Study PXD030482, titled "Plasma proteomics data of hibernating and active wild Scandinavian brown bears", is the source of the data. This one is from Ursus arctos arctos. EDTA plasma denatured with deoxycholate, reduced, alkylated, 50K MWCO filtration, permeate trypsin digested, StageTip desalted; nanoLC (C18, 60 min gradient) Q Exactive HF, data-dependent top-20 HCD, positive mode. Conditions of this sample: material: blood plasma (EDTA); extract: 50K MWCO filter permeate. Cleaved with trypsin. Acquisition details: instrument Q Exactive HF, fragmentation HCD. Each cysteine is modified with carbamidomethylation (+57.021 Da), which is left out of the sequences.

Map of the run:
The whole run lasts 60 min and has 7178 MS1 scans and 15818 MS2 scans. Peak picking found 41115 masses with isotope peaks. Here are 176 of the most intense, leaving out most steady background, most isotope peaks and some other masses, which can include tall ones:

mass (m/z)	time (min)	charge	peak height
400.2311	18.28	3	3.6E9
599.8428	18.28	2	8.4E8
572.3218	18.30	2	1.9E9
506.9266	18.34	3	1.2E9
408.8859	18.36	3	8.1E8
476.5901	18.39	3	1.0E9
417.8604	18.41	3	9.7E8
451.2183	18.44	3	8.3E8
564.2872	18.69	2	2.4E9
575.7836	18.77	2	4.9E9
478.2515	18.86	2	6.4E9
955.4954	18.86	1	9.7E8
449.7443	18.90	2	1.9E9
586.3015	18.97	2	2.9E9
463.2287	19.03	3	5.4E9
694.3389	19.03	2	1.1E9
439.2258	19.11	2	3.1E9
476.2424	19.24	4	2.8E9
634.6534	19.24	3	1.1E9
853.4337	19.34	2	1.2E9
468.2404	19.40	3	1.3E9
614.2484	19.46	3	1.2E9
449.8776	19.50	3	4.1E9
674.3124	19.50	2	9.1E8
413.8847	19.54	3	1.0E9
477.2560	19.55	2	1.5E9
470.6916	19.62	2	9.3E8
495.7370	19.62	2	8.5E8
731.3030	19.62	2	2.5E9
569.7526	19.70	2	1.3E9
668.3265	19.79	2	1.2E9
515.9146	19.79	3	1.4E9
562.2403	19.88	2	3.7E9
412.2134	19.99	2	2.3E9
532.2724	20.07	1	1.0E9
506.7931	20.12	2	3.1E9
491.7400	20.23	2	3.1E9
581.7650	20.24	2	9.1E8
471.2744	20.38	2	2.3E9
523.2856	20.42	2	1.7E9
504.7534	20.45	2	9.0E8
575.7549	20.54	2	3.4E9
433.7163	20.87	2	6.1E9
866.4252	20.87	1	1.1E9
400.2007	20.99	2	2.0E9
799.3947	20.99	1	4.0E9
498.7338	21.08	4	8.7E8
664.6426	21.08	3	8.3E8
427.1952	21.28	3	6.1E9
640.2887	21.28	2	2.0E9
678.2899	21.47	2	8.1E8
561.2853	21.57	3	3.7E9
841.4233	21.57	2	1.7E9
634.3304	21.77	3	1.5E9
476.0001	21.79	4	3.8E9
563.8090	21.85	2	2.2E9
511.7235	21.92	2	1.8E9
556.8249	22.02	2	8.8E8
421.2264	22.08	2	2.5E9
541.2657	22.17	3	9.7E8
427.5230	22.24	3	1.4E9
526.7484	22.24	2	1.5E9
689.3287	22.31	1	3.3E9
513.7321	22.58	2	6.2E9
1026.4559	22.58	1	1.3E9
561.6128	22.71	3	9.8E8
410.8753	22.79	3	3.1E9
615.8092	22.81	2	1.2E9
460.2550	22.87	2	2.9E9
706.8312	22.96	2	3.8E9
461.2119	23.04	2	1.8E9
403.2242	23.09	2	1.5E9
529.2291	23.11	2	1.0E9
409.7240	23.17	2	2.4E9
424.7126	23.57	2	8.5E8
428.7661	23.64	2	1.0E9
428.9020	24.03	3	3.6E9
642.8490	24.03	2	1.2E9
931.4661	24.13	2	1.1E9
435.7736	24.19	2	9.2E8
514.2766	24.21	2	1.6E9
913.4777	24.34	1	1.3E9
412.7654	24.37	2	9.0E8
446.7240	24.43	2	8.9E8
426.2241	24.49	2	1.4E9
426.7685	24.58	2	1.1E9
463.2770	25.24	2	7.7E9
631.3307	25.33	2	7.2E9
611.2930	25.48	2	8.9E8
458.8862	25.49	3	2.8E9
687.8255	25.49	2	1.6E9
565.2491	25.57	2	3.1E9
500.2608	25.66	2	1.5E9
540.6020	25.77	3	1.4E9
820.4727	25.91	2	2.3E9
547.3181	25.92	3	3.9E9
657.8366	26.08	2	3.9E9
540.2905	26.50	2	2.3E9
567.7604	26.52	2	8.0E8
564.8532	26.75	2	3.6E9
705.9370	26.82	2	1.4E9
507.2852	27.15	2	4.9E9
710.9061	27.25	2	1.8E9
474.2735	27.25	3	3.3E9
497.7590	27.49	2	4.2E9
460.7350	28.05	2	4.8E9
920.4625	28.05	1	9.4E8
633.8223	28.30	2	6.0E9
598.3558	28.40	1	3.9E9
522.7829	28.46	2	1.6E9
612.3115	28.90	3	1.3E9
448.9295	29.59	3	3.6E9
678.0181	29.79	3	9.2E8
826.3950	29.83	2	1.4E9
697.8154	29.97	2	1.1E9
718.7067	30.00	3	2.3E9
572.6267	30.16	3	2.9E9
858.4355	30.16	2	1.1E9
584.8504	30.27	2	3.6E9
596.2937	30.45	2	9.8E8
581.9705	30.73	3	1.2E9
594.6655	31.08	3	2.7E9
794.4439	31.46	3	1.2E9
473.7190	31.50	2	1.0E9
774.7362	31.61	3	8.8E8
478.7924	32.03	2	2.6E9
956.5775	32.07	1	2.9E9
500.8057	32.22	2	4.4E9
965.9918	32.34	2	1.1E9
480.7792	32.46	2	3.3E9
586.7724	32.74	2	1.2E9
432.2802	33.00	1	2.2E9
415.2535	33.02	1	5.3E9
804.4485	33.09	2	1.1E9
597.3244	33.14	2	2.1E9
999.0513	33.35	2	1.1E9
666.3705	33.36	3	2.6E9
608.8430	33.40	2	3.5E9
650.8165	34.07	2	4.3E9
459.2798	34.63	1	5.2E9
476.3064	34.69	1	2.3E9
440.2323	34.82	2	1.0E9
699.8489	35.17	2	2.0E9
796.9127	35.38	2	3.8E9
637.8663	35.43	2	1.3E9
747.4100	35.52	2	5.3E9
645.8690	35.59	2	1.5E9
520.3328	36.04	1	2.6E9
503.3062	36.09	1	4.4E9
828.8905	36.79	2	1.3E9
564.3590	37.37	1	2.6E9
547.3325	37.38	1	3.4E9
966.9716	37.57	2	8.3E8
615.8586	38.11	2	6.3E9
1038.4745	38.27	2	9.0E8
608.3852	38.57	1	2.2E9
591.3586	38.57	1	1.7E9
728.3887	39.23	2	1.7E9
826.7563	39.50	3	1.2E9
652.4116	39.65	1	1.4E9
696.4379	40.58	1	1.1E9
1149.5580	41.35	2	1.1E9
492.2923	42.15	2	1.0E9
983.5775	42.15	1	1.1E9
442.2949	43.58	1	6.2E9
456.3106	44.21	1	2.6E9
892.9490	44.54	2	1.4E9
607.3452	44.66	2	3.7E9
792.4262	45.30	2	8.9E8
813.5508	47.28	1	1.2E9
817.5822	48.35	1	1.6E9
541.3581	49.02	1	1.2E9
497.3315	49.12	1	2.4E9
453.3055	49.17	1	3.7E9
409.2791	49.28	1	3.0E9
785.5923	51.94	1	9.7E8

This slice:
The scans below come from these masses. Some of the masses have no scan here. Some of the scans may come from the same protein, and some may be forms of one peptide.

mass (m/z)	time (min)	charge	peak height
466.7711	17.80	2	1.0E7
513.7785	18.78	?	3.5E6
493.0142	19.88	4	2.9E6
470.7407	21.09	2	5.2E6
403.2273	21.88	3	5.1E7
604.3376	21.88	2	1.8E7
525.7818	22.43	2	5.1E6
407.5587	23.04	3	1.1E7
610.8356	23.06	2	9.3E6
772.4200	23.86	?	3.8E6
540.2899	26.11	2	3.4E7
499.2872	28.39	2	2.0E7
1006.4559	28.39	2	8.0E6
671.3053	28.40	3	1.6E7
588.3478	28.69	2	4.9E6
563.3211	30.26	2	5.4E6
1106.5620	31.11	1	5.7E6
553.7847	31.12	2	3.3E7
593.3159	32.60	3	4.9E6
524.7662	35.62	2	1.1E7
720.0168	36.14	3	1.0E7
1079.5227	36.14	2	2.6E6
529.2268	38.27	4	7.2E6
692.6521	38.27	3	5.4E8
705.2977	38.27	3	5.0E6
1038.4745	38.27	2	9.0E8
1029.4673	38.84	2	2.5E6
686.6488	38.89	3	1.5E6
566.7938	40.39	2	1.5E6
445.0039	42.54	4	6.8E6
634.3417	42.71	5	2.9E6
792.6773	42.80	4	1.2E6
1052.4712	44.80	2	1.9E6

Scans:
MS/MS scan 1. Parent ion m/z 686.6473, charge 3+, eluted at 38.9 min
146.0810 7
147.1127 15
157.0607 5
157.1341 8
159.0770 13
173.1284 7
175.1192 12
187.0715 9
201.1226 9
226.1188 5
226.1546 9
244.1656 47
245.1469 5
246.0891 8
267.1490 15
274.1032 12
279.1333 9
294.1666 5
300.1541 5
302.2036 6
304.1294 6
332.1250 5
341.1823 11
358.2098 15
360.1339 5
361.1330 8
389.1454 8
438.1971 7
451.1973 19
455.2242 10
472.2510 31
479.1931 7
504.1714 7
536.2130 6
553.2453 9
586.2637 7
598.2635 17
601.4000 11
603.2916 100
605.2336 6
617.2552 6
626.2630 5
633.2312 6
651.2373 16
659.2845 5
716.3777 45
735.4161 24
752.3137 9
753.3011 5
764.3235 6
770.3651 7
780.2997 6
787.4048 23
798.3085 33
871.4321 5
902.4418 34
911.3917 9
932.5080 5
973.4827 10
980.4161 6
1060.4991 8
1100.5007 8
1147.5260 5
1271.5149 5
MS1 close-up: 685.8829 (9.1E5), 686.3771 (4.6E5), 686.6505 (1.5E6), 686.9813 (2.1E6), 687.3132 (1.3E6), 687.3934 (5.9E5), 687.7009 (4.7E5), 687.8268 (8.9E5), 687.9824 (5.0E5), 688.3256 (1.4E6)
Ions assigned: y1 +K 147.11, y2 +P 244.17, y3 +N 358.21, y4 +N 472.25, y5 +M 603.29, y6 +I 716.38, y7 +A 787.40, y8 +D 902.44, y9 +A 973.48, y10 +S 1060.50, y11 +S 1147.53, b7 798.31, b8 +L 911.39, b12 1271.51, y2-H2O 226.15, y3-NH3 341.18, y4-NH3 455.22, y5-NH3 586.26, b4-H2O 479.19, b5-H2O 626.26, b7-H2O 780.30, b9-H2O 980.42, a2 267.15, int SA 159.08, int LS-CO 173.13, int AD 187.07, int LS 201.12, int MN 246.09, int SAD 274.10, int DAI 300.15, int MNN 360.13, int SSAD 361.13, int SFGD(-h2o) 389.15
Top candidate: FFDSFGD(-h2o)LSSADAIMNNPK
Conf.: 0.35
Lower-ranked matches: FFD(-h2o)SFGDLSSADAIMNNPK (prob. 0.25); FFDS(-h2o)FGDLSSADAIMNNPK (prob. 0.25)
The fragments leave the site open.
Source protein: Hemoglobin subunit beta (HBB, P68011, Ursus maritimus) (or a close relative)

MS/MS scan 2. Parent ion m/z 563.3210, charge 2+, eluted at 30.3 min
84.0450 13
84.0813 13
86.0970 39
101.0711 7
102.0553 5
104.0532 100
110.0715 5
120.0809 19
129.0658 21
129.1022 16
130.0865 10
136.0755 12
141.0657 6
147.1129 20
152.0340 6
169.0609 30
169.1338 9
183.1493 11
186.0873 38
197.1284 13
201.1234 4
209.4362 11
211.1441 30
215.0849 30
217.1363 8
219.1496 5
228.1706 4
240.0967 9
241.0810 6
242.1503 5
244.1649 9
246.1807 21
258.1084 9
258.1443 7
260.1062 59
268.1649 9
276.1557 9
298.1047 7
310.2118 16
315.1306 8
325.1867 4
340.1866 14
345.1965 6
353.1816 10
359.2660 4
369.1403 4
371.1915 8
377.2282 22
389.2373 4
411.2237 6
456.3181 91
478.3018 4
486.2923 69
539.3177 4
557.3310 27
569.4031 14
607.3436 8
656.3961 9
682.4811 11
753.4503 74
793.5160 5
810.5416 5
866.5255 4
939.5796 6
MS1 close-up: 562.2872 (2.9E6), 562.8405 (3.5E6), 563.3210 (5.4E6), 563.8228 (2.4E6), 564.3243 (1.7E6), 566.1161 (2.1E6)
Ions assigned: y1 +K 147.11, y2 +E 276.16, y3 +L 389.24, y4 +P 486.29, y5 +A 557.33, y6 +V 656.40, y7 +P 753.45, y7++ 377.23, y8 +L 866.53, b2 +GA 129.07, b3 +M 260.11, y1-H2O 129.10, y1-NH3 130.09, y2-H2O 258.14, y5-H2O 539.32, a2 101.07, int PV-CO 169.13, int LP-CO 183.15, int PV 197.13, int LP 211.14, int PVA 268.16, int LPV 310.21, int PLE 340.19, int APLE 411.22, int PVAPL 478.30, int PVAPLE 607.34, Imm-E-H2O 84.05, Imm-K-NH3 84.08, Imm-L/I 86.10, Imm-E 102.06, Imm-M 104.05
Top candidate: GAMLPVAPLEK
Conf.: 0.99
Lower-ranked matches: none in contention
Source protein: Complement C1s subcomponent (C1S, A0A452SF74, Ursus americanus)

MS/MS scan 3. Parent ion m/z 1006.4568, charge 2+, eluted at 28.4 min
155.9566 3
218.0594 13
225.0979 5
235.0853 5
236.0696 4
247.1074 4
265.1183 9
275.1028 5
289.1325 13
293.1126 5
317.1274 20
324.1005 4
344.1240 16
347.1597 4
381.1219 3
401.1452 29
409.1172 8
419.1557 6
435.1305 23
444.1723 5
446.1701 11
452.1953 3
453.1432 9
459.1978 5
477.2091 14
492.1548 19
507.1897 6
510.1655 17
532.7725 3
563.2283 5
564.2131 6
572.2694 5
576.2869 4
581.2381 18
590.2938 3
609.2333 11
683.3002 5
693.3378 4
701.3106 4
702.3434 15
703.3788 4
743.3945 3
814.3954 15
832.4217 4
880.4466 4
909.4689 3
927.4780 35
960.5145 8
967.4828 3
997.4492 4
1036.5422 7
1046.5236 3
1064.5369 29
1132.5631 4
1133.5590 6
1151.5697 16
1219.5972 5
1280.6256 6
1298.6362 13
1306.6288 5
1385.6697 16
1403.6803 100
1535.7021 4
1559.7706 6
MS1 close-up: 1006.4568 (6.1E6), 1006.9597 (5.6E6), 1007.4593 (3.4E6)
Ions assigned: y4 477.21, y5 +L 590.29, y6 +L 703.38, y7 +E 832.42, y8 +K 960.51, y10 +GD 1132.56, y11 +S 1219.60, y12 +S 1306.63, y13 +P 1403.68, y13++ 702.34, y15 +GV 1559.77, b2 +EY 293.11, b3 +C 453.14, b4 +G 510.17, b5 +V 609.23, b14 1535.70, y4-H2O 459.20, y13-H2O 1385.67, y13-H2O++ 693.34, b2-H2O 275.10, b3-H2O 435.13, b4-H2O 492.15, a2 265.12, a5 581.24, precursor-H2O++ 997.45, int CG 218.06, int HS 225.10, int CGV 317.13, int YC 324.10, int YCG 381.12, int PSSGD 444.17, int PSSGDK 572.27
Top candidate: EYCGVPSSGDKELLHSFS
Conf.: 0.99
Lower-ranked matches: none in contention
Source protein: Protein AMBP (LOC103678663, A0A384DH26, Ursus maritimus)

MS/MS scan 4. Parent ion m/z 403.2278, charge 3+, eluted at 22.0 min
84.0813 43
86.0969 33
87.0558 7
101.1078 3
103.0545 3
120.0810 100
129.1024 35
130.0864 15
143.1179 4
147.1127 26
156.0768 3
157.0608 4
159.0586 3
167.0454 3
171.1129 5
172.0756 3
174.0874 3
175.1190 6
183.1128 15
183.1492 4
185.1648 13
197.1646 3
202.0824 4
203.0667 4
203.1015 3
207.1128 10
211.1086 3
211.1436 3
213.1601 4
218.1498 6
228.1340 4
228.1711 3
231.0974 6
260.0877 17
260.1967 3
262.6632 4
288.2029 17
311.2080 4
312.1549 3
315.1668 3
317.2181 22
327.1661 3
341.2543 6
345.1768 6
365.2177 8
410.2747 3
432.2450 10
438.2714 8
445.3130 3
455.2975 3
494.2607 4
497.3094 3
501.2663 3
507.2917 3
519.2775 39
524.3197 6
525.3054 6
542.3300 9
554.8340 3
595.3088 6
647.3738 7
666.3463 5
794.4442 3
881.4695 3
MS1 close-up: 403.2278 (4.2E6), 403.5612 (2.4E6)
Ions assigned: y1 +K 147.11, y2 +L 260.20, y3 +G 317.22, y4 +D 432.25, y5 +S 519.28, y6 +F 666.35, b2 +KV 228.17, b3 +L 341.25, b4 +N 455.30, b5 +S 542.33, y1-H2O 129.10, y1-NH3 130.09, y5-H2O 501.27, b2-NH3 211.14, b4-NH3 438.27, b5-H2O 524.32, b5-NH3 525.31, b5-H2O++ 262.66, a1 101.11, int GL-CO 143.12, int GL 171.11, int NS-CO 174.09, int VL-CO 185.16, int NS 202.08, int SD 203.07, int VL 213.16, int LN 228.13, int SDG 260.09, int LNS 315.17, Imm-K-NH3 84.08, Imm-L/I 86.10, Imm-N 87.06, Imm-F 120.08
Top candidate: KVLNSFSDGLK
Conf.: 0.99
Lower-ranked matches: none in contention
Source protein: Hemoglobin subunit beta (HBB, P68011, Ursus maritimus) (or a close relative)

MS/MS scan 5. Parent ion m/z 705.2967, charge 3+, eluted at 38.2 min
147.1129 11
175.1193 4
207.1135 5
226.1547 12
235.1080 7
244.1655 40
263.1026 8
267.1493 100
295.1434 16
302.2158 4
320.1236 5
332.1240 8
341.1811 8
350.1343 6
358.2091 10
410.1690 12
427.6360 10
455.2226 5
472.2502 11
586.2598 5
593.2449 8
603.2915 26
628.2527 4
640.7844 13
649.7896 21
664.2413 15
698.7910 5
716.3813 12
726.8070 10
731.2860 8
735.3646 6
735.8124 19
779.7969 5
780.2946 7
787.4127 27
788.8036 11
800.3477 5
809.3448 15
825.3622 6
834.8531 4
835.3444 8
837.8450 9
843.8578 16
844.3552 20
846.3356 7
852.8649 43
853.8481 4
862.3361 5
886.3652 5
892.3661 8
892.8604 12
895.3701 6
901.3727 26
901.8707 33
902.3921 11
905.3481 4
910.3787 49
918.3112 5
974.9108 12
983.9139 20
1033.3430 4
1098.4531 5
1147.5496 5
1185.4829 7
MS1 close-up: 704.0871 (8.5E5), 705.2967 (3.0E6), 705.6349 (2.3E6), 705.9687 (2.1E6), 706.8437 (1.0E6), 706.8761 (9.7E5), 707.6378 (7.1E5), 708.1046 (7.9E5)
Ions assigned: y1 +K 147.11, y2 +P 244.17, y3 +N 358.21, y4 +N 472.25, y5 +M 603.29, y6 +I 716.38, y7 +A 787.41, y10 +SAD(ca) 1098.45, y11 +S 1185.48, y11++ 593.24, y12++ +L 649.79, y14++ +GD 735.81, y15++ +F 809.34, y16++ +S 852.86, y17++ +D 910.38, y18++ +F 983.91, b2 +FF 295.14, b3 +D 410.17, y2-H2O 226.15, y3-NH3 341.18, y4-NH3 455.22, y5-NH3 586.26, y12-H2O++ 640.78, y13-NH3++ 698.79, y14-H2O++ 726.81, y15-H2O++ 800.35, y16-H2O++ 843.86, y16-NH3++ 844.36, y17-H2O++ 901.37, y17-NH3++ 901.87, y18-H2O++ 974.91, a2 267.15, int SF-CO 207.11, int SF 235.11, int FD 263.10, int FGD 320.12, int FDS-H2O 332.12, int FDS 350.13
Top candidate: FFDSFGDLSSADAIMNNPK with a calcium ion in place of two protons (+37.947 Da); the site is not settled
Conf.: 0.90
Lower-ranked matches: none in contention
Source protein: Hemoglobin subunit beta (HBB, P68011, Ursus maritimus) (or a close relative)

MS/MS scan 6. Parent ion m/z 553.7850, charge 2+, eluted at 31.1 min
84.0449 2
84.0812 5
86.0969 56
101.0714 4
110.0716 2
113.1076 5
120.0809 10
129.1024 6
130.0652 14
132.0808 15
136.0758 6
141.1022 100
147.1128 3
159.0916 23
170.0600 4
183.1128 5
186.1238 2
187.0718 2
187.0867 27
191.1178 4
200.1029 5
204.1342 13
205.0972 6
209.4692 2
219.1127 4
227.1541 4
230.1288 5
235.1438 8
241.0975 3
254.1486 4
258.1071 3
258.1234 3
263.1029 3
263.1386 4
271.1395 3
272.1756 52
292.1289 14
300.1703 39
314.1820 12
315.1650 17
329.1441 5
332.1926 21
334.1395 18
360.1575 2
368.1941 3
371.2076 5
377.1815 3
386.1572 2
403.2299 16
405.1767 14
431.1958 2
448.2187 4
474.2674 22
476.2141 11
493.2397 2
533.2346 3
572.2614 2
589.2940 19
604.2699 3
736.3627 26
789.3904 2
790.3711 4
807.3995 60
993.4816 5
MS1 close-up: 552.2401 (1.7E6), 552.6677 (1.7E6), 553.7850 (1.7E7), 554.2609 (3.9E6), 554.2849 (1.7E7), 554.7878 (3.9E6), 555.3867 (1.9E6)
Ions assigned: y1 +K 147.11, y2 +G 204.13, y3 +Q 332.19, y4 +A 403.23, y5 +A 474.27, y6 +D 589.29, y7 +F 736.36, y8 +A 807.40, y9 +W 993.48, b2 +LW 300.17, b3 +A 371.21, y1-H2O 129.10, y2-H2O 186.12, y3-H2O 314.18, y3-NH3 315.17, y6-NH3 572.26, y8-H2O 789.39, y8-NH3 790.37, a2 272.18, int DA 187.07, int AF-CO 191.12, int AQ 200.10, int AF 219.11, int WA-CO 230.13, int DAA 258.11, int WA 258.12, int FD 263.10, int AAQ 271.14, int AFD 334.14, int AFDA 405.18, Imm-Q-NH3 84.04, Imm-K-NH3 84.08, Imm-L/I 86.10, Imm-Q 101.07, Imm-F 120.08, Imm-W 159.09
Top candidate: LWAFDAAQGK
Conf.: 0.99
Lower-ranked matches: none in contention
Source protein: Protein AMBP (LOC103678663, A0A384DH26, Ursus maritimus)

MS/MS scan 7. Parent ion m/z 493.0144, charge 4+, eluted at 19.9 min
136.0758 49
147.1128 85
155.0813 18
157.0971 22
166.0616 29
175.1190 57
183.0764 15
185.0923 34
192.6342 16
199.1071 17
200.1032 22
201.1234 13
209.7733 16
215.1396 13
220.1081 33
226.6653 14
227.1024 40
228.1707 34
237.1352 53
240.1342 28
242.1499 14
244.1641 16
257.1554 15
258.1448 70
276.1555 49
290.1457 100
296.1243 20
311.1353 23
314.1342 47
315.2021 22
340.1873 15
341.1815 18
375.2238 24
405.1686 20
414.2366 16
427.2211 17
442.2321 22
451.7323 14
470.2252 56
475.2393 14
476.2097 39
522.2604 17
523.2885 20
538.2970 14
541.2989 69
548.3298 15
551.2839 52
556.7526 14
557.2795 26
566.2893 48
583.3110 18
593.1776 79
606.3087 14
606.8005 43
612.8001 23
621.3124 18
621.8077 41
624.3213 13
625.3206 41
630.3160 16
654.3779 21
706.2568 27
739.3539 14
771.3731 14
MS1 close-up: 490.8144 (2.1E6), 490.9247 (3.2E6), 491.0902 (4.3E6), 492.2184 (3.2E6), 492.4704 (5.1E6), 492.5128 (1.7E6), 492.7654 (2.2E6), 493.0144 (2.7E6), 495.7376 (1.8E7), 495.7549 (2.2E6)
Ions assigned: no assignments
Top candidate: unknown

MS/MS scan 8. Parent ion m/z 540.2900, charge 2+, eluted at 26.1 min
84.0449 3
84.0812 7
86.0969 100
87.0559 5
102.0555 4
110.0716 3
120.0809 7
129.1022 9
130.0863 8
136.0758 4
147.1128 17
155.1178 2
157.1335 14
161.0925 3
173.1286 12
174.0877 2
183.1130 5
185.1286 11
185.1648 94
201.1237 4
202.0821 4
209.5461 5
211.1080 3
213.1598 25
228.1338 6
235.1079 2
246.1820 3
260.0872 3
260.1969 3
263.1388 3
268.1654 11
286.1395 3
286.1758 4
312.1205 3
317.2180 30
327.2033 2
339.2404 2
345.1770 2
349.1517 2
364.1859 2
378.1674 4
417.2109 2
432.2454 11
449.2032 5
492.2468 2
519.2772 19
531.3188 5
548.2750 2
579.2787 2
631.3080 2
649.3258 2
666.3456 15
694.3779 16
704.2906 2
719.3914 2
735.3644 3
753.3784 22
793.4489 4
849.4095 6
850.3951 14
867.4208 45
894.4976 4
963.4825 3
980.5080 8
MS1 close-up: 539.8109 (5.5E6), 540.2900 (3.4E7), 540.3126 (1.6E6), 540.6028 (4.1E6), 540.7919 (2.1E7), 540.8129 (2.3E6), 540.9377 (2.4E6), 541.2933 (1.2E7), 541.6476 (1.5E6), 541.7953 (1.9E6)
Relative to scan 4, the neutral mass is about 128.10 Da lighter. The peaks in common include scan 4's y1, y2, y3, y4, y5 and y6. Shifted by that mass: that scan's b3 to 213.16 (b2 here), b4 to 327.20 (b3 here).
Ions assigned: y1 +K 147.11, y2 +L 260.20, y3 +G 317.22, y4 +D 432.25, y5 +S 519.28, y6 +F 666.35, y7 +S 753.38, y8 +N 867.42, y9 +L 980.51, b2 +VL 213.16, b3 +N 327.20, y1-H2O 129.10, y1-NH3 130.09, y6-NH3 649.33, y7-H2O 735.36, y8-H2O 849.41, y8-NH3 850.40, y9-NH3 963.48, b6-NH3 631.31, a2 185.16, int NS-CO 174.09, int NS 202.08, int LN 228.13, int SF 235.11, int SDG 260.09, int DGL 286.14, int NSF 349.15, Imm-K-NH3 84.08, Imm-L/I 86.10, Imm-N 87.06, Imm-F 120.08
Top candidate: VLNSFSDGLK
Conf.: 0.99
Lower-ranked matches: none in contention
Source protein: Hemoglobin subunit beta (HBB, P68011, Ursus maritimus) (or a close relative)

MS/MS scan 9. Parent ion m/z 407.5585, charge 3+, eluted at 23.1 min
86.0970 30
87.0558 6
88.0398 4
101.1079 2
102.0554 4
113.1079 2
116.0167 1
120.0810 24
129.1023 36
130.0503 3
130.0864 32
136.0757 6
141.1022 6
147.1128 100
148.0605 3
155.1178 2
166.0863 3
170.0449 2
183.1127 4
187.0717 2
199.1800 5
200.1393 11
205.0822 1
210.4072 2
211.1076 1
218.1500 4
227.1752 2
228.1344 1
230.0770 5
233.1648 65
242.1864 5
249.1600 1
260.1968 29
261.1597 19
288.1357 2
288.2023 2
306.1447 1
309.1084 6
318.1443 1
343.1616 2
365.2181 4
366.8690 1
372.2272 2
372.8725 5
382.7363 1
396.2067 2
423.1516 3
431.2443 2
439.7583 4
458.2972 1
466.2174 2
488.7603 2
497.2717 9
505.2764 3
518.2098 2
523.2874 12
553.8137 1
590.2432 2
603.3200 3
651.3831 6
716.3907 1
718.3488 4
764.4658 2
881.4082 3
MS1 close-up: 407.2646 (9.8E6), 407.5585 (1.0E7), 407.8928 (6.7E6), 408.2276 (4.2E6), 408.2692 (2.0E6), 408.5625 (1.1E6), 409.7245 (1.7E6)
Ions assigned: y1 +K 147.11, y2 +A 218.15, y3 +F 365.22, y3++ 183.11, y5 +GT 523.29, y6 +K 651.38, y7 +L 764.47, y7++ 382.74, y8++ +N 439.76, y9++ +D 497.27, y10++ +L 553.81, b2 +NL 228.13, b3 +D 343.16, y1-H2O 129.10, y1-NH3 130.09, y5-H2O 505.28, y8-NH3++ 431.24, y9-NH3++ 488.76, b2-NH3 211.11, a1 87.06, a2 200.14, int DN 230.08, int LK 242.19, int GTF-H2O 288.14, int GTF 306.14, Imm-L/I 86.10, Imm-D 88.04, Imm-K 101.11, Imm-F 120.08
Top candidate: NLDNLKGTFAK
Conf.: 0.99
Lower-ranked matches: none in contention
Source protein: Hemoglobin subunit beta (HBB, P68011, Ursus maritimus) (or a close relative)

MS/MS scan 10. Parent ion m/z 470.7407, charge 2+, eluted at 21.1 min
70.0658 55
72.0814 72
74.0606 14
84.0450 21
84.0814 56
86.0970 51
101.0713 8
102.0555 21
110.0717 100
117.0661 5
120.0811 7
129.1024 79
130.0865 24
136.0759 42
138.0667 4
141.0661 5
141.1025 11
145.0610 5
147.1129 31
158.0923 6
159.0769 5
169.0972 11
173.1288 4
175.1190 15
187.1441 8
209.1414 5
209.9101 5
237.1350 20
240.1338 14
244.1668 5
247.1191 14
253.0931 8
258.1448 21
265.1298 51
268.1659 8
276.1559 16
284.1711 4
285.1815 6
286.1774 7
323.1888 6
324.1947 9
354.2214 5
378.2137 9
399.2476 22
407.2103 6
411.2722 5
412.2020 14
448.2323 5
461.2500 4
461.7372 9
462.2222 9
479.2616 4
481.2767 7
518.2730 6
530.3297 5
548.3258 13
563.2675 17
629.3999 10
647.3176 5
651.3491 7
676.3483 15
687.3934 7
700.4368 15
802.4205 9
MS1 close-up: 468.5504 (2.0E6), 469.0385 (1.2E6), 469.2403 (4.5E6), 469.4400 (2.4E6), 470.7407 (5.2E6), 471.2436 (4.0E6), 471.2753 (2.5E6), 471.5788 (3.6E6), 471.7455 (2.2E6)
Ions assigned: y1 +K 147.11, y2 +E 276.16, y4 +GE 462.22, y5 +T 563.27, y6 +L 676.35, y7++ +H 407.21, b2 +(fo)-VH 265.13, b3 +L 378.21, b4 +T 479.26, b4++ 240.13, y1-H2O 129.10, y1-NH3 130.09, y2-H2O 258.14, b2-H2O 247.12, b4-H2O 461.25, b5-H2O 518.27, b6-H2O 647.32, a2 237.14, precursor-H2O++ 461.74, int TG-H2O 141.07, int TG 159.08, Imm-V 72.08, Imm-T 74.06, Imm-E-H2O 84.05, Imm-K-NH3 84.08, Imm-L/I 86.10, Imm-E 102.06, Imm-H 110.07
Top candidate: (fo)-VHLTGEEK
Conf.: 0.90
Lower-ranked matches: none in contention
Source protein: Hemoglobin subunit beta (HBB, P68011, Ursus maritimus) (or a close relative)

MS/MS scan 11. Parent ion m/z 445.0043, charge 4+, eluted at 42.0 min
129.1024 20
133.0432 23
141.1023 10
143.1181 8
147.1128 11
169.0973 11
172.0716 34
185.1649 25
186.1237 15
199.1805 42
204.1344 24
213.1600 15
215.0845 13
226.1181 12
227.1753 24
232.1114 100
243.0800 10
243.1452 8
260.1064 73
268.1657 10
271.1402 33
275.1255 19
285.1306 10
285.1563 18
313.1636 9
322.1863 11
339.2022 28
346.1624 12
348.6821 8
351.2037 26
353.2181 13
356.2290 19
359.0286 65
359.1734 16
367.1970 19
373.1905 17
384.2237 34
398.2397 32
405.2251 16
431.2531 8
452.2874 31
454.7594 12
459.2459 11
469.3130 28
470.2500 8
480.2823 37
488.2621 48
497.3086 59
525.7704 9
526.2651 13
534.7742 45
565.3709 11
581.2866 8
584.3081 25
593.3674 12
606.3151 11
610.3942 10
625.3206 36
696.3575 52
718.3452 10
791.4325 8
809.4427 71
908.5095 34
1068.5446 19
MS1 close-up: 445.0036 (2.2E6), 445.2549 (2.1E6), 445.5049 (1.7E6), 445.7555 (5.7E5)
Ions assigned: y1 +K 147.11, y2 +G 204.13, y3 +F 351.20, y4 +H 488.26, y5 +H 625.32, y5++ 313.16, y6 +A 696.36, y6++ 348.68, y7 +L 809.44, y7++ 405.23, y8 +V 908.51, y8++ 454.76, y9 +C 1068.54, y9++ 534.77, y10++ +V 584.31, b2 +LL 227.18, b4 +GN 398.24, b5 +V 497.31, b6 +L 610.39, y1-H2O 129.10, y2-H2O 186.12, y4-H2O 470.25, y9-NH3++ 526.27, b5-NH3 480.28, b6-NH3 593.37, a2 199.18, a5 469.31, int GN 172.07, int VL-CO 185.16, int VL 213.16, int VC-CO 232.11, int VC 260.11, int GNV 271.14, int HH 275.13, int LGN 285.16, int LAH 322.19, int AHH 346.16, int VCV 359.17, int LVC 373.19, int LGNV 384.22, int LAHH 459.25, Imm-C(cam) 133.04
Top candidate: LLGNVLVCVLAHHFGK
Conf.: 0.99
Lower-ranked matches: none in contention
Source protein: Hemoglobin subunit beta (HBB, P68011, Ursus maritimus) (or a close relative)

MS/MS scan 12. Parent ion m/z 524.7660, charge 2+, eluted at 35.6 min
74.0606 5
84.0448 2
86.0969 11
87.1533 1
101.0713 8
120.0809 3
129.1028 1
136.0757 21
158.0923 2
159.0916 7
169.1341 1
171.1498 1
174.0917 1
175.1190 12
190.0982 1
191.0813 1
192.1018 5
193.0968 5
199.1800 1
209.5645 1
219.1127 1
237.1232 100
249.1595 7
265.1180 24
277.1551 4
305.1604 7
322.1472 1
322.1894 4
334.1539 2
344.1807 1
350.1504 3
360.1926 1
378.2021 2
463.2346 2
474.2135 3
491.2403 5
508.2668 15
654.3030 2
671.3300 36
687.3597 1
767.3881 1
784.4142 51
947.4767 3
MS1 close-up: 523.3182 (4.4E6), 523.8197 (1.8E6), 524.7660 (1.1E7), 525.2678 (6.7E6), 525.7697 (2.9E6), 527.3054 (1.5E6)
Ions assigned: y1 +R 175.12, y2 +F 322.19, y3 +W 508.27, y4 +Y 671.33, y5 +L 784.41, y6 +Y 947.48, b2 +TY 265.12, b3 +L 378.20, y1-NH3 158.09, y2-NH3 305.16, y3-NH3 491.24, y4-NH3 654.30, y5-NH3 767.39, b3-H2O 360.19, a1 74.06, a2 237.12, int YL-CO 249.16, int YL 277.16, int WF 334.15, int YW 350.15, int LYW 463.23, Imm-L/I 86.10, Imm-F 120.08, Imm-Y 136.08, Imm-W 159.09
Top candidate: TYLYWFR
Conf.: 0.99
Lower-ranked matches: none in contention
Source protein: Ig-like domain-containing protein (A0A452TSB7, Ursus maritimus)

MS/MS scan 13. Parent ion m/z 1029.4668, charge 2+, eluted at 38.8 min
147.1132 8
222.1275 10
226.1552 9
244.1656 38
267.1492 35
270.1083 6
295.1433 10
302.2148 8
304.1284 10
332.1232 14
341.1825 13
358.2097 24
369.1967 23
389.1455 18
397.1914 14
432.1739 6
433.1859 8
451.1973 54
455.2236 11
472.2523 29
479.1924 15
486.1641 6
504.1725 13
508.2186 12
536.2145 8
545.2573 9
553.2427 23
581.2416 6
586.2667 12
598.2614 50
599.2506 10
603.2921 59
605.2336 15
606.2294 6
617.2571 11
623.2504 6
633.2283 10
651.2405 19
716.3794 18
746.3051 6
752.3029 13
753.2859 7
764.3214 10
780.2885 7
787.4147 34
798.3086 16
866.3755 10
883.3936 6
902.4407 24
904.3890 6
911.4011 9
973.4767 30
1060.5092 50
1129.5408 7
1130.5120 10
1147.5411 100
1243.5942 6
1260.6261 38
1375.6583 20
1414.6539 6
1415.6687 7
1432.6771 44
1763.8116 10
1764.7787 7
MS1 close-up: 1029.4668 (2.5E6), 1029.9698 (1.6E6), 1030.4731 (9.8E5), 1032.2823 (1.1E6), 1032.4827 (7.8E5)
Ions assigned: y1 +K 147.11, y2 +P 244.17, y3 +N 358.21, y4 +N 472.25, y5 +M 603.29, y6 +I 716.38, y7 +A 787.41, y8 +D 902.44, y9 +A 973.48, y10 +S 1060.51, y11 +S 1147.54, y12 +L 1260.63, y13 +D 1375.66, y14 +G 1432.68, b2 +FF 295.14, b4 +D(-h2o)S 479.19, b7 +FGD 798.31, b8 +L 911.40, y2-H2O 226.16, y3-NH3 341.18, y4-NH3 455.22, y5-NH3 586.27, y11-H2O 1129.54, y11-NH3 1130.51, y12-NH3 1243.59, y14-H2O 1414.65, a2 267.15, a4 451.20, a8 883.39, int FD(-h2o)S 332.12, int D(-h2o)SFG 389.15, y14-H2O iso1 1415.67
Top candidate: FFD(-h2o)SFGDLSSADAIMNNPK
Conf.: 0.45
Lower-ranked matches: FFDS(-h2o)FGDLSSADAIMNNPK (prob. 0.40)
The fragments leave the site open.
Source protein: Hemoglobin subunit beta (HBB, P68011, Ursus maritimus) (or a close relative)

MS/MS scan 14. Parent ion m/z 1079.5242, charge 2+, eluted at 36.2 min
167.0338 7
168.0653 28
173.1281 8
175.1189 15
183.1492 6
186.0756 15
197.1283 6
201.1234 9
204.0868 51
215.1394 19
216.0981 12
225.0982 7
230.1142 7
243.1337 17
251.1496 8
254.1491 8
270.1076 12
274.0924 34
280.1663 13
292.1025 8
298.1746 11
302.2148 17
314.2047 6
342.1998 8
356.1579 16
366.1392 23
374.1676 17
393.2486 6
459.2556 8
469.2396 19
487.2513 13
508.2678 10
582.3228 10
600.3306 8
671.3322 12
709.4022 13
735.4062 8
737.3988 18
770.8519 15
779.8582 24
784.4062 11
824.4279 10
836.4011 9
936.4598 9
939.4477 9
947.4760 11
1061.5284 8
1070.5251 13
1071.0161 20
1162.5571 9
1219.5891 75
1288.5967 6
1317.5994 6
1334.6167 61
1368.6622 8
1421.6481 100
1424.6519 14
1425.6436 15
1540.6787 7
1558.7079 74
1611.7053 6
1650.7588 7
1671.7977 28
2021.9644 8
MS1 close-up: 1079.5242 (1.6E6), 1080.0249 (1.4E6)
Relative to scan 12, this peptide measures about 1109.52 Da heavier. Recurring here: that scan's y1, y3, y4, y5 and y6.
Ions assigned: y1 +R 175.12, y3 +WF 508.27, y4 +Y 671.33, y5 +L 784.41, y6 +Y 947.48, y8 +NT 1162.56, y9 +G 1219.59, y10 +N(deam) 1334.62, y11 +S 1421.65, y12 +H 1558.71, y12++ 779.86, y13 +L 1671.80, y13++ 836.40, y15++ +SL 936.46, b4 374.17, b5 +L 487.25, b6 +L 600.33, b7 +H 737.40, b8 +S 824.43, b9 +N(deam) 939.45, b15 1650.76, y10-NH3 1317.60, y12-H2O 1540.68, y12-H2O++ 770.85, b3-NH3 270.11, b4-H2O 356.16, b5-H2O 469.24, b6-H2O 582.32, a5 459.26, a7 709.40, precursor-H2O++ 1070.53, precursor-NH3++ 1071.02, int SL-CO 173.13, int SL 201.12, int SQ 216.10, int HS 225.10, int LH 251.15
Top candidate: ASQSLLHSN(deam)GNTYLYWFR
Conf.: 0.99
Lower-ranked matches: none in contention
Source protein: Ig-like domain-containing protein (A0A452TSB7, Ursus maritimus)

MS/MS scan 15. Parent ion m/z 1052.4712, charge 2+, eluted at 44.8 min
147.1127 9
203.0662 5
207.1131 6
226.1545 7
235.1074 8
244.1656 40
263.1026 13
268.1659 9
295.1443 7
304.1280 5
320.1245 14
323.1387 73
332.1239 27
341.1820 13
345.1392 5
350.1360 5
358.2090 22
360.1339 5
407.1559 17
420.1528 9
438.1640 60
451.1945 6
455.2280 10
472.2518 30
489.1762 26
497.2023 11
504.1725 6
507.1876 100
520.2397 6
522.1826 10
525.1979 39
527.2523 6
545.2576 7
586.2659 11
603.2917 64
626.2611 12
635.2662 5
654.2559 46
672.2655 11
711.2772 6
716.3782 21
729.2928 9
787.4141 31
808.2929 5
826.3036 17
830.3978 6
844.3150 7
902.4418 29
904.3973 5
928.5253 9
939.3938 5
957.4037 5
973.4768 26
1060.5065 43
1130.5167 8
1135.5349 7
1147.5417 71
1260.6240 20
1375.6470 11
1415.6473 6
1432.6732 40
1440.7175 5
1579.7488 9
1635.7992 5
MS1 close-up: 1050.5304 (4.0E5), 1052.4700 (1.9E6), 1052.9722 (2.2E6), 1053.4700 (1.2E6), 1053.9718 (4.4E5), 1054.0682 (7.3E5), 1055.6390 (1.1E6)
Against scan 5, the neutral mass is about 9.94 Da lighter. Recurring here: that scan's y1, y2, y3, y4, y5, y6 and y7.
Ions assigned: y1 +K 147.11, y2 +P 244.17, y3 +N 358.21, y4 +N 472.25, y5 +M 603.29, y6 +I 716.38, y7 +A 787.41, y8 +D 902.44, y9 +A 973.48, y10 +S 1060.51, y11 +S 1147.54, y12 +L 1260.62, y13 +D 1375.65, y14 +G 1432.67, y15 +F 1579.75, b2 +(fo)-FF 323.14, b3 +D 438.16, b4 +S 525.20, b5 +F 672.27, b6 +G 729.29, b7 +D 844.32, b8 +L 957.40, y2-H2O 226.15, y3-NH3 341.18, y4-NH3 455.23, y5-NH3 586.27, y11-NH3 1130.52, y14-NH3 1415.65, b3-H2O 420.15, b4-H2O 507.19, b5-H2O 654.26, b6-H2O 711.28, b7-H2O 826.30, b8-H2O 939.39, a2 295.14, a4 497.20, int DS 203.07, int SF-CO 207.11, int SF 235.11, int FD 263.10, int FGD 320.12, int FDS-H2O 332.12, int SADA 345.14, int FDS 350.14, int MNN 360.13, int DSFG 407.16
Top candidate: (fo)-FFDSFGDLSSADAIMNNPK
Conf.: 0.80
Lower-ranked matches: none in contention
Source protein: Hemoglobin subunit beta (HBB, P68011, Ursus maritimus) (or a close relative), if the peptide is right

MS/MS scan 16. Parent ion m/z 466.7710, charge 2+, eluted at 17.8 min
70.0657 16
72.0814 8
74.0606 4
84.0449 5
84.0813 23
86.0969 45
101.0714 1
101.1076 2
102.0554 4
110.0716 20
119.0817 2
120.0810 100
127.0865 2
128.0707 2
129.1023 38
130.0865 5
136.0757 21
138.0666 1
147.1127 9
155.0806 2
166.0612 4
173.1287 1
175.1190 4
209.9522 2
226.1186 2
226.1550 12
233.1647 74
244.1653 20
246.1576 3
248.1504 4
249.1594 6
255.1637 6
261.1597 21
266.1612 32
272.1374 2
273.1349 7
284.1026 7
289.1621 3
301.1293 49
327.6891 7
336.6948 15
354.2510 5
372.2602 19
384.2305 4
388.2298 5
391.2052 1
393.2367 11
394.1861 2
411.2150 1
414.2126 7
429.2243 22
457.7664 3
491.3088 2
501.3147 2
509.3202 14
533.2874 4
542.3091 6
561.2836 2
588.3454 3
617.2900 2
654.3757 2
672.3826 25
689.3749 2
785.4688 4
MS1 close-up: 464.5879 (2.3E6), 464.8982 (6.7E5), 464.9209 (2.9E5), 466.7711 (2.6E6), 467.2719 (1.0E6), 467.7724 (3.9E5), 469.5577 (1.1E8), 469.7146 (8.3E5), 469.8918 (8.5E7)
Ions assigned: y1 +K 147.11, y2 +P 244.17, y3 +K 372.26, y4 +H 509.32, y4++ 255.16, y5 +Y 672.38, y5++ 336.69, y6 +L 785.47, y6++ 393.24, b2 +FL 261.16, b4 +YH 561.28, b5 +K 689.37, y1-H2O 129.10, y1-NH3 130.09, y2-H2O 226.16, y3-H2O 354.25, y4-H2O 491.31, b4-H2O++ 272.14, a2 233.16, a4 533.29, precursor-H2O++ 457.77, int HK 266.16, int YH-CO 273.13, int YH 301.13, int LYH 414.21, int YHK 429.22, int LYHK 542.31, Imm-P 70.07, Imm-K-NH3 84.08, Imm-L/I 86.10, Imm-K 101.11, Imm-H 110.07, Imm-F 120.08, Imm-Y 136.08
Top candidate: FLYHKPK
Conf.: 0.99
Lower-ranked matches: none in contention
Source protein: Protein AMBP (LOC103678663, A0A384DH26, Ursus maritimus)

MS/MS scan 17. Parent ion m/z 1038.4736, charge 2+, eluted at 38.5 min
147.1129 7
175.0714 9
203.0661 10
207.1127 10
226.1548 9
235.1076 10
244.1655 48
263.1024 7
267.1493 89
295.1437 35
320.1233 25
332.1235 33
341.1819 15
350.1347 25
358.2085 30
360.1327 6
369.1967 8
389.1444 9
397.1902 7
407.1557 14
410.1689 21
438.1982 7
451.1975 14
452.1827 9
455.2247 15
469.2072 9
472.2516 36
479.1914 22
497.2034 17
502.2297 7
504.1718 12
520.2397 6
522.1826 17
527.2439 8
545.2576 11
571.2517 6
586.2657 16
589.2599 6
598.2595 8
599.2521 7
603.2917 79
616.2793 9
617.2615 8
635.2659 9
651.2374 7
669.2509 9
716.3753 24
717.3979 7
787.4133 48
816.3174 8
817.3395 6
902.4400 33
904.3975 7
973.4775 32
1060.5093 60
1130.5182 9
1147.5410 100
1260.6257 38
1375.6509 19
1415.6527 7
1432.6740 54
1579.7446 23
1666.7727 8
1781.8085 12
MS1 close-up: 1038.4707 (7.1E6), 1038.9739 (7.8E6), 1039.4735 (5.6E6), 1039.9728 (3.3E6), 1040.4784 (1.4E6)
Against scan 5, the neutral mass is about 37.94 Da lighter. The peaks in common include scan 5's b3, y1, y2, y3, y4, y5, y6 and y7. Shifted by that mass: that scan's y10 to 1060.51, y11 to 1147.54.
Ions assigned: y1 +K 147.11, y2 +P 244.17, y3 +N 358.21, y4 +N 472.25, y5 +M 603.29, y6 +I 716.38, y7 +A 787.41, y8 +D 902.44, y9 +A 973.48, y10 +S 1060.51, y11 +S 1147.54, y12 +L 1260.63, y13 +D 1375.65, y14 +G 1432.67, y15 +F 1579.74, y16 +S 1666.77, y17 +D 1781.81, b2 +FF 295.14, b3 +D 410.17, b4 +S 497.20, b7 +FGD 816.32, y2-H2O 226.15, y3-NH3 341.18, y4-NH3 455.22, y5-NH3 586.27, y11-NH3 1130.52, y14-NH3 1415.65, b4-H2O 479.19, a2 267.15, a4 469.21, int SS 175.07, int DS 203.07, int SF-CO 207.11, int SF 235.11, int FD 263.10, int FGD 320.12, int FDS-H2O 332.12, int FDS 350.13, int MNN 360.13, int DSFG 407.16
Top candidate: FFDSFGDLSSADAIMNNPK
Conf.: 0.99
Lower-ranked matches: none in contention
Source protein: Hemoglobin subunit beta (HBB, P68011, Ursus maritimus) (or a close relative)

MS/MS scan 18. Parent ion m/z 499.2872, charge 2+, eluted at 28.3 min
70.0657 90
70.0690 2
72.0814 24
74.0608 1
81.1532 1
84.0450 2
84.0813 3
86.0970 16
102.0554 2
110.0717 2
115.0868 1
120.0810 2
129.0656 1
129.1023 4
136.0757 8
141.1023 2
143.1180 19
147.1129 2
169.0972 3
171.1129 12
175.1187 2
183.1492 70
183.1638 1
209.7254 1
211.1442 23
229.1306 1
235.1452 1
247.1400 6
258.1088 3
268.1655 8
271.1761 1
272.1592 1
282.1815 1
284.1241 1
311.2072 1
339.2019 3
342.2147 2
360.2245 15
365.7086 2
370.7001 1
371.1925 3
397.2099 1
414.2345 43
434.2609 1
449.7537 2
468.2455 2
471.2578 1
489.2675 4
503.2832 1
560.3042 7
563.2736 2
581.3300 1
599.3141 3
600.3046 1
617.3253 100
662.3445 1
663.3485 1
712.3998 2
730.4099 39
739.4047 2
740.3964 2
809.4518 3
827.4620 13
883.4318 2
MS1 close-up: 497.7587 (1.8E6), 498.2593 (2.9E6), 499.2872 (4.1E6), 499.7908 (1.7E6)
Ions assigned: no assignments
Top candidate: unknown

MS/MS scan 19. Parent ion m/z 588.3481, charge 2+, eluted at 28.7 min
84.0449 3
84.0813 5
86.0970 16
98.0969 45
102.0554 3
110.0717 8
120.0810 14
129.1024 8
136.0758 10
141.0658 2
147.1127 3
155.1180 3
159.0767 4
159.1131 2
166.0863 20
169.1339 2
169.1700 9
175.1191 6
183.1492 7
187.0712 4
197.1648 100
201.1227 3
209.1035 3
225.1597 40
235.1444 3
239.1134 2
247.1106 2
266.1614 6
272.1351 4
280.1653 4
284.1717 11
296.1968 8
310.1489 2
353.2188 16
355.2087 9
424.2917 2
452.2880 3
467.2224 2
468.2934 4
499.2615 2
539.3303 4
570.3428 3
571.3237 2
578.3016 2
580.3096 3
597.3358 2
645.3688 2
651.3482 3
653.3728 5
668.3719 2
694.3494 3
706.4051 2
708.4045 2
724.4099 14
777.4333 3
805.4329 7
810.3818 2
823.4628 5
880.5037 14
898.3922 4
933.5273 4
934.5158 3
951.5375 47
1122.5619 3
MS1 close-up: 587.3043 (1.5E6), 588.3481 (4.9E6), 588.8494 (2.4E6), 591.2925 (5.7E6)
Ions assigned: y1 +K 147.11, y2 +H 284.17, y3 +A 355.21, y4 +L 468.29, y5 +A 539.33, y6 +N 653.37, y7 +A 724.41, y9 +GV 880.50, y10 +A 951.54, b2 +(+26)-VV 225.16, b3 +A 296.20, b4 +G 353.22, b5 +V 452.29, b8 +ANA 708.40, y1-H2O 129.10, y2-H2O 266.16, y10-NH3 934.52, a1 98.10, a2 197.16, a5 424.29, int AH 209.10, Imm-K-NH3 84.08, Imm-L/I 86.10, Imm-H 110.07
Top candidate: (+26)-VVAGVANALAHK
Conf.: 0.80
Lower-ranked matches: none in contention
Source protein: Hemoglobin subunit beta (HBB, P68011, Ursus maritimus) (or a close relative), if the peptide is right

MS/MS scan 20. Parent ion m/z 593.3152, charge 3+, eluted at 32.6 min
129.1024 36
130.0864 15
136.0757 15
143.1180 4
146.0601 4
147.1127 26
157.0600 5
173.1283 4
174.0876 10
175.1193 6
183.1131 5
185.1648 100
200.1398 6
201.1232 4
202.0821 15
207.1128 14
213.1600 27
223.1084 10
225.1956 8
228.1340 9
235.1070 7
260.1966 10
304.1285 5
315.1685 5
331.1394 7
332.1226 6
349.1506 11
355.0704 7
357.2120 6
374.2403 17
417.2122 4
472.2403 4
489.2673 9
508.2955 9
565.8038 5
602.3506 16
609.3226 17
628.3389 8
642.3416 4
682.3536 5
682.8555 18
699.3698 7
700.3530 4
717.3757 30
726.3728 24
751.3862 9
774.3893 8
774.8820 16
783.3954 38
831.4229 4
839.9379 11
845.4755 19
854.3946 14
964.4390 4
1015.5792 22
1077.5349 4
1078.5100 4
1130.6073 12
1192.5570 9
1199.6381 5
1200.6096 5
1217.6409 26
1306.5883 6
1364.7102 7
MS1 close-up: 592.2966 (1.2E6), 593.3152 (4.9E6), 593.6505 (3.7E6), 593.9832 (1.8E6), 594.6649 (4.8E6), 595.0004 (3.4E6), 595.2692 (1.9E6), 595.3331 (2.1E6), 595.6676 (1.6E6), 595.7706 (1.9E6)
Relative to scan 8, the neutral mass is about 698.36 Da heavier. The peaks in common include that scan's b2, y1 and y2. Shifted by that mass: scan 8's y3 to 1015.58 (y9 here), y4 to 1130.61 (y10 here), y5 to 1217.64 (y11 here), y6 to 1364.71 (y12 here).
Ions assigned: y1 +K 147.11, y2 +L 260.20, y3 +N 374.24, y4 +D 489.27, y5 +L 602.35, y6 +N(deam) 717.38, y7 +K 845.48, y9 +GL 1015.58, y9++ 508.30, y10 +D 1130.61, y10++ 565.80, y11 +S 1217.64, y11++ 609.32, y12 +F 1364.71, y12++ 682.86, y13++ +S 726.37, y14++ +N 783.40, y15++ +L 839.94, b2 +VL 213.16, y1-H2O 129.10, y1-NH3 130.09, y3-NH3 357.21, y4-NH3 472.24, y6-H2O 699.37, y6-NH3 700.35, y11-H2O 1199.64, y11-NH3 1200.61, y14-H2O++ 774.39, y14-NH3++ 774.88, y15-NH3++ 831.42, a2 185.16, int NS-CO 174.09, int LN-CO 200.14, int NS 202.08, int SF-CO 207.11, int LN 228.13, int SF 235.11, int LNS 315.17, int NSF-H2O 331.14, int NSF 349.15
Top candidate: VLNSFSDGLKN(deam)LDNLK
Conf.: 0.99
Lower-ranked matches: none in contention
Source protein: Hemoglobin subunit beta (HBB, P68011, Ursus maritimus) (or a close relative)

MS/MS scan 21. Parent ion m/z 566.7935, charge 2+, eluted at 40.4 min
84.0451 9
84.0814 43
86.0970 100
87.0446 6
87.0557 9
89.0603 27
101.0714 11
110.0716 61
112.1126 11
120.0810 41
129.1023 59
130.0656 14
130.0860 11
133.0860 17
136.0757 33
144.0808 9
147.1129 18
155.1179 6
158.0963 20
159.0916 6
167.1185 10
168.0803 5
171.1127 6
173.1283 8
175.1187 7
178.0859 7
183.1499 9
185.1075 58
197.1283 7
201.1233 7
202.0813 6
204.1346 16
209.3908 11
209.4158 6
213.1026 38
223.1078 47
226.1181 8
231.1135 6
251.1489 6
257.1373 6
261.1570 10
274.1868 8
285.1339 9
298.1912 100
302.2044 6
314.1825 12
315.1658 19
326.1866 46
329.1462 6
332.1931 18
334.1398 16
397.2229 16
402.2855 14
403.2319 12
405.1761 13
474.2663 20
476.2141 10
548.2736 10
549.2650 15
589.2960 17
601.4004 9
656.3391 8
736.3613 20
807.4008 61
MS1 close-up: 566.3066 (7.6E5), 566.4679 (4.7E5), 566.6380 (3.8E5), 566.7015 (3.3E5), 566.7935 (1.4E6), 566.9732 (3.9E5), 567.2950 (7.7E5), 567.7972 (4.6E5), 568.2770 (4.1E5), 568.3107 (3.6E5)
Relative to scan 6, this peptide measures about 26.02 Da heavier. Shared peaks include scan 6's y1, y2, y3, y4, y5, y6, y7 and y8. Moved by the same mass: scan 6's b2 to 326.19, b3 to 397.22.
Ions assigned: y1 +K 147.11, y2 +G 204.13, y3 +Q 332.19, y4 +A 403.23, y5 +A 474.27, y6 +D 589.30, y7 +F 736.36, y8 +A 807.40, b2 +(+26)-LW 326.19, b3 +A 397.22, y1-H2O 129.10, y1-NH3 130.09, y3-H2O 314.18, y3-NH3 315.17, a1 112.11, a2 298.19, int AFD 334.14, int AFDA 405.18, Imm-Q-NH3 84.05, Imm-K-NH3 84.08, Imm-L/I 86.10, Imm-Q 101.07, Imm-F 120.08, Imm-W 159.09
Top candidate: (+26)-LWAFDAAQGK
Conf.: 0.85
Lower-ranked matches: none in contention
Source protein: Protein AMBP (LOC103678663, A0A384DH26, Ursus maritimus)

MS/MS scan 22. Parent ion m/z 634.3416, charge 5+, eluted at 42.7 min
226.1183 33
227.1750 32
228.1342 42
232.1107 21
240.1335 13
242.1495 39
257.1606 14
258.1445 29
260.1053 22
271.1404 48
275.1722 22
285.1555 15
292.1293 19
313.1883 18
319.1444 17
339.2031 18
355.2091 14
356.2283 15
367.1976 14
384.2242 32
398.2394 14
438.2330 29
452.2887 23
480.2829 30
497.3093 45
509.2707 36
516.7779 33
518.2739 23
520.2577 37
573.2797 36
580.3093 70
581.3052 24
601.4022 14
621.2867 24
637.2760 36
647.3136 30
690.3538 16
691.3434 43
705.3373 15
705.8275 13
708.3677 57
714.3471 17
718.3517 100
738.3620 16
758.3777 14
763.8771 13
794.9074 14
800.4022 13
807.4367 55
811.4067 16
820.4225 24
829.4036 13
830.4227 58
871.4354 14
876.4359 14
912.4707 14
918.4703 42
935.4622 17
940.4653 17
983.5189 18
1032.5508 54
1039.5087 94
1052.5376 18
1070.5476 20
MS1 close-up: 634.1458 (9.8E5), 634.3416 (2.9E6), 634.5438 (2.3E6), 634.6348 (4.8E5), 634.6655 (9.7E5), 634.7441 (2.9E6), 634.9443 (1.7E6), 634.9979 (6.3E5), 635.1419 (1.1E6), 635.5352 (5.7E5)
Compared with scan 11, the neutral mass is about 1390.68 Da heavier. The peaks in common include scan 11's b2, b4 and b5.
Ions assigned: y2 +QK 275.17, y3 +Y 438.23, y4 +A 509.27, y5 +A 580.31, y6 +Q 708.37, y7 +V 807.44, y9 +PQ 1032.55, y9++ 516.78, y15+++ 581.31, y21+++ 820.42, b2 +LL 227.18, b4 +GN 398.24, b5 +V 497.31, y2-H2O 257.16, y2-NH3 258.14, y6-NH3 691.34, y8-NH3 918.47, b5-NH3 480.28, int GNV 271.14, int LGN 285.16, int LGNV 384.22
Top candidate: LLGNVLVCVLAHHFGKEFTPQVQAAYQK
Conf.: 0.90
Lower-ranked matches: none in contention
Source protein: Hemoglobin subunit beta (HBB, P68011, Ursus maritimus) (or a close relative)
Likely interfering peptide: LQALKEDGGASLAEYHAK (3+), giving b2 242.15, b3 313.19, y3 355.21, y4 518.27, y5 647.31, y6 718.35, b10 983.52, b11 1070.55

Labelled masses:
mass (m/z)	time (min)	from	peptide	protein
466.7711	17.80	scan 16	FLYHKPK	Protein AMBP (A0A384DH26)
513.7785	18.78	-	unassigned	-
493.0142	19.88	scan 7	unassigned	-
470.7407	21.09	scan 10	(fo)-VHLTGEEK	HBB (or a close relative)
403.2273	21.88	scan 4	KVLNSFSDGLK	HBB (or a close relative)
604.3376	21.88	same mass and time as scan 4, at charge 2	KVLNSFSDGLK	HBB (or a close relative)
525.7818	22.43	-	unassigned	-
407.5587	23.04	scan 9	NLDNLKGTFAK	HBB (or a close relative)
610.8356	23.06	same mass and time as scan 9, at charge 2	NLDNLKGTFAK	HBB (or a close relative)
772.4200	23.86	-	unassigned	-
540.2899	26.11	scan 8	VLNSFSDGLK	HBB (or a close relative)
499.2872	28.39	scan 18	unassigned	-
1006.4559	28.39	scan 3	EYCGVPSSGDKELLHSFS	Protein AMBP (A0A384DH26)
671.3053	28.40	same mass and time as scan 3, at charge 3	EYCGVPSSGDKELLHSFS	Protein AMBP (A0A384DH26)
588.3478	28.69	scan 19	(+26)-VVAGVANALAHK (uncertain)	HBB (or a close relative), if the peptide is right
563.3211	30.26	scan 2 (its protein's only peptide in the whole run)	GAMLPVAPLEK	C1S (rests on one peptide)
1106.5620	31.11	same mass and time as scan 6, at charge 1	LWAFDAAQGK	Protein AMBP (A0A384DH26)
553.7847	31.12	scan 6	LWAFDAAQGK	Protein AMBP (A0A384DH26)
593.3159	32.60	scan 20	VLNSFSDGLKN(deam)LDNLK	HBB (or a close relative)
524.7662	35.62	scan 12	TYLYWFR	Ig-like domain-containing protein (A0A452TSB7)
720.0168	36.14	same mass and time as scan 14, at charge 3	ASQSLLHSN(deam)GNTYLYWFR	Ig-like domain-containing protein (A0A452TSB7)
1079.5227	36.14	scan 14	ASQSLLHSN(deam)GNTYLYWFR	Ig-like domain-containing protein (A0A452TSB7)
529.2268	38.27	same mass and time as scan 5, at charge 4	FFDSFGDLSSADAIMNNPK with a calcium ion in place of two protons (+37.947 Da) (unlocalised)	HBB (or a close relative)
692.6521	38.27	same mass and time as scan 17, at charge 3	FFDSFGDLSSADAIMNNPK	HBB (or a close relative)
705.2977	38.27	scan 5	FFDSFGDLSSADAIMNNPK plus a calcium ion in place of two protons (+37.947 Da), site not determined	HBB (or a close relative)
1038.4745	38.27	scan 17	FFDSFGDLSSADAIMNNPK	HBB (or a close relative)
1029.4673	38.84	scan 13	FFD(-h2o)SFGDLSSADAIMNNPK (site uncertain)	HBB (or a close relative)
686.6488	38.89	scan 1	FFDSFGD(-h2o)LSSADAIMNNPK (site uncertain)	HBB (or a close relative)
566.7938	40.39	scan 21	(+26)-LWAFDAAQGK	Protein AMBP (A0A384DH26)
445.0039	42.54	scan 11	LLGNVLVCVLAHHFGK	HBB (or a close relative)
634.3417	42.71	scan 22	LLGNVLVCVLAHHFGKEFTPQVQAAYQK	HBB (or a close relative)
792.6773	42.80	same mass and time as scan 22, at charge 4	LLGNVLVCVLAHHFGKEFTPQVQAAYQK	HBB (or a close relative)
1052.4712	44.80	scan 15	(fo)-FFDSFGDLSSADAIMNNPK (uncertain)	HBB (or a close relative), if the peptide is right

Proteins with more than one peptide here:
- Scans 1, 4, 5, 8, 9, 10, 11, 13, 17, 20 and 22: 8 peptides of Hemoglobin subunit beta (HBB, P68011, Ursus maritimus). These scans cover residues 1-8, 41-59, 66-87 and 105-132 of its 146 residues. Scans 15 and 19 may belong here too.
- Scans 3, 6, 16 and 21: 3 peptides of Protein AMBP (LOC103678663, A0A384DH26, Ursus maritimus). These scans cover residues 107-113, 302-311 and 335-352 of its 352 residues.
- Scans 12 and 14: 2 peptides of Ig-like domain-containing protein (A0A452TSB7, Ursus maritimus). These scans cover residues 45-62 of its 151 residues.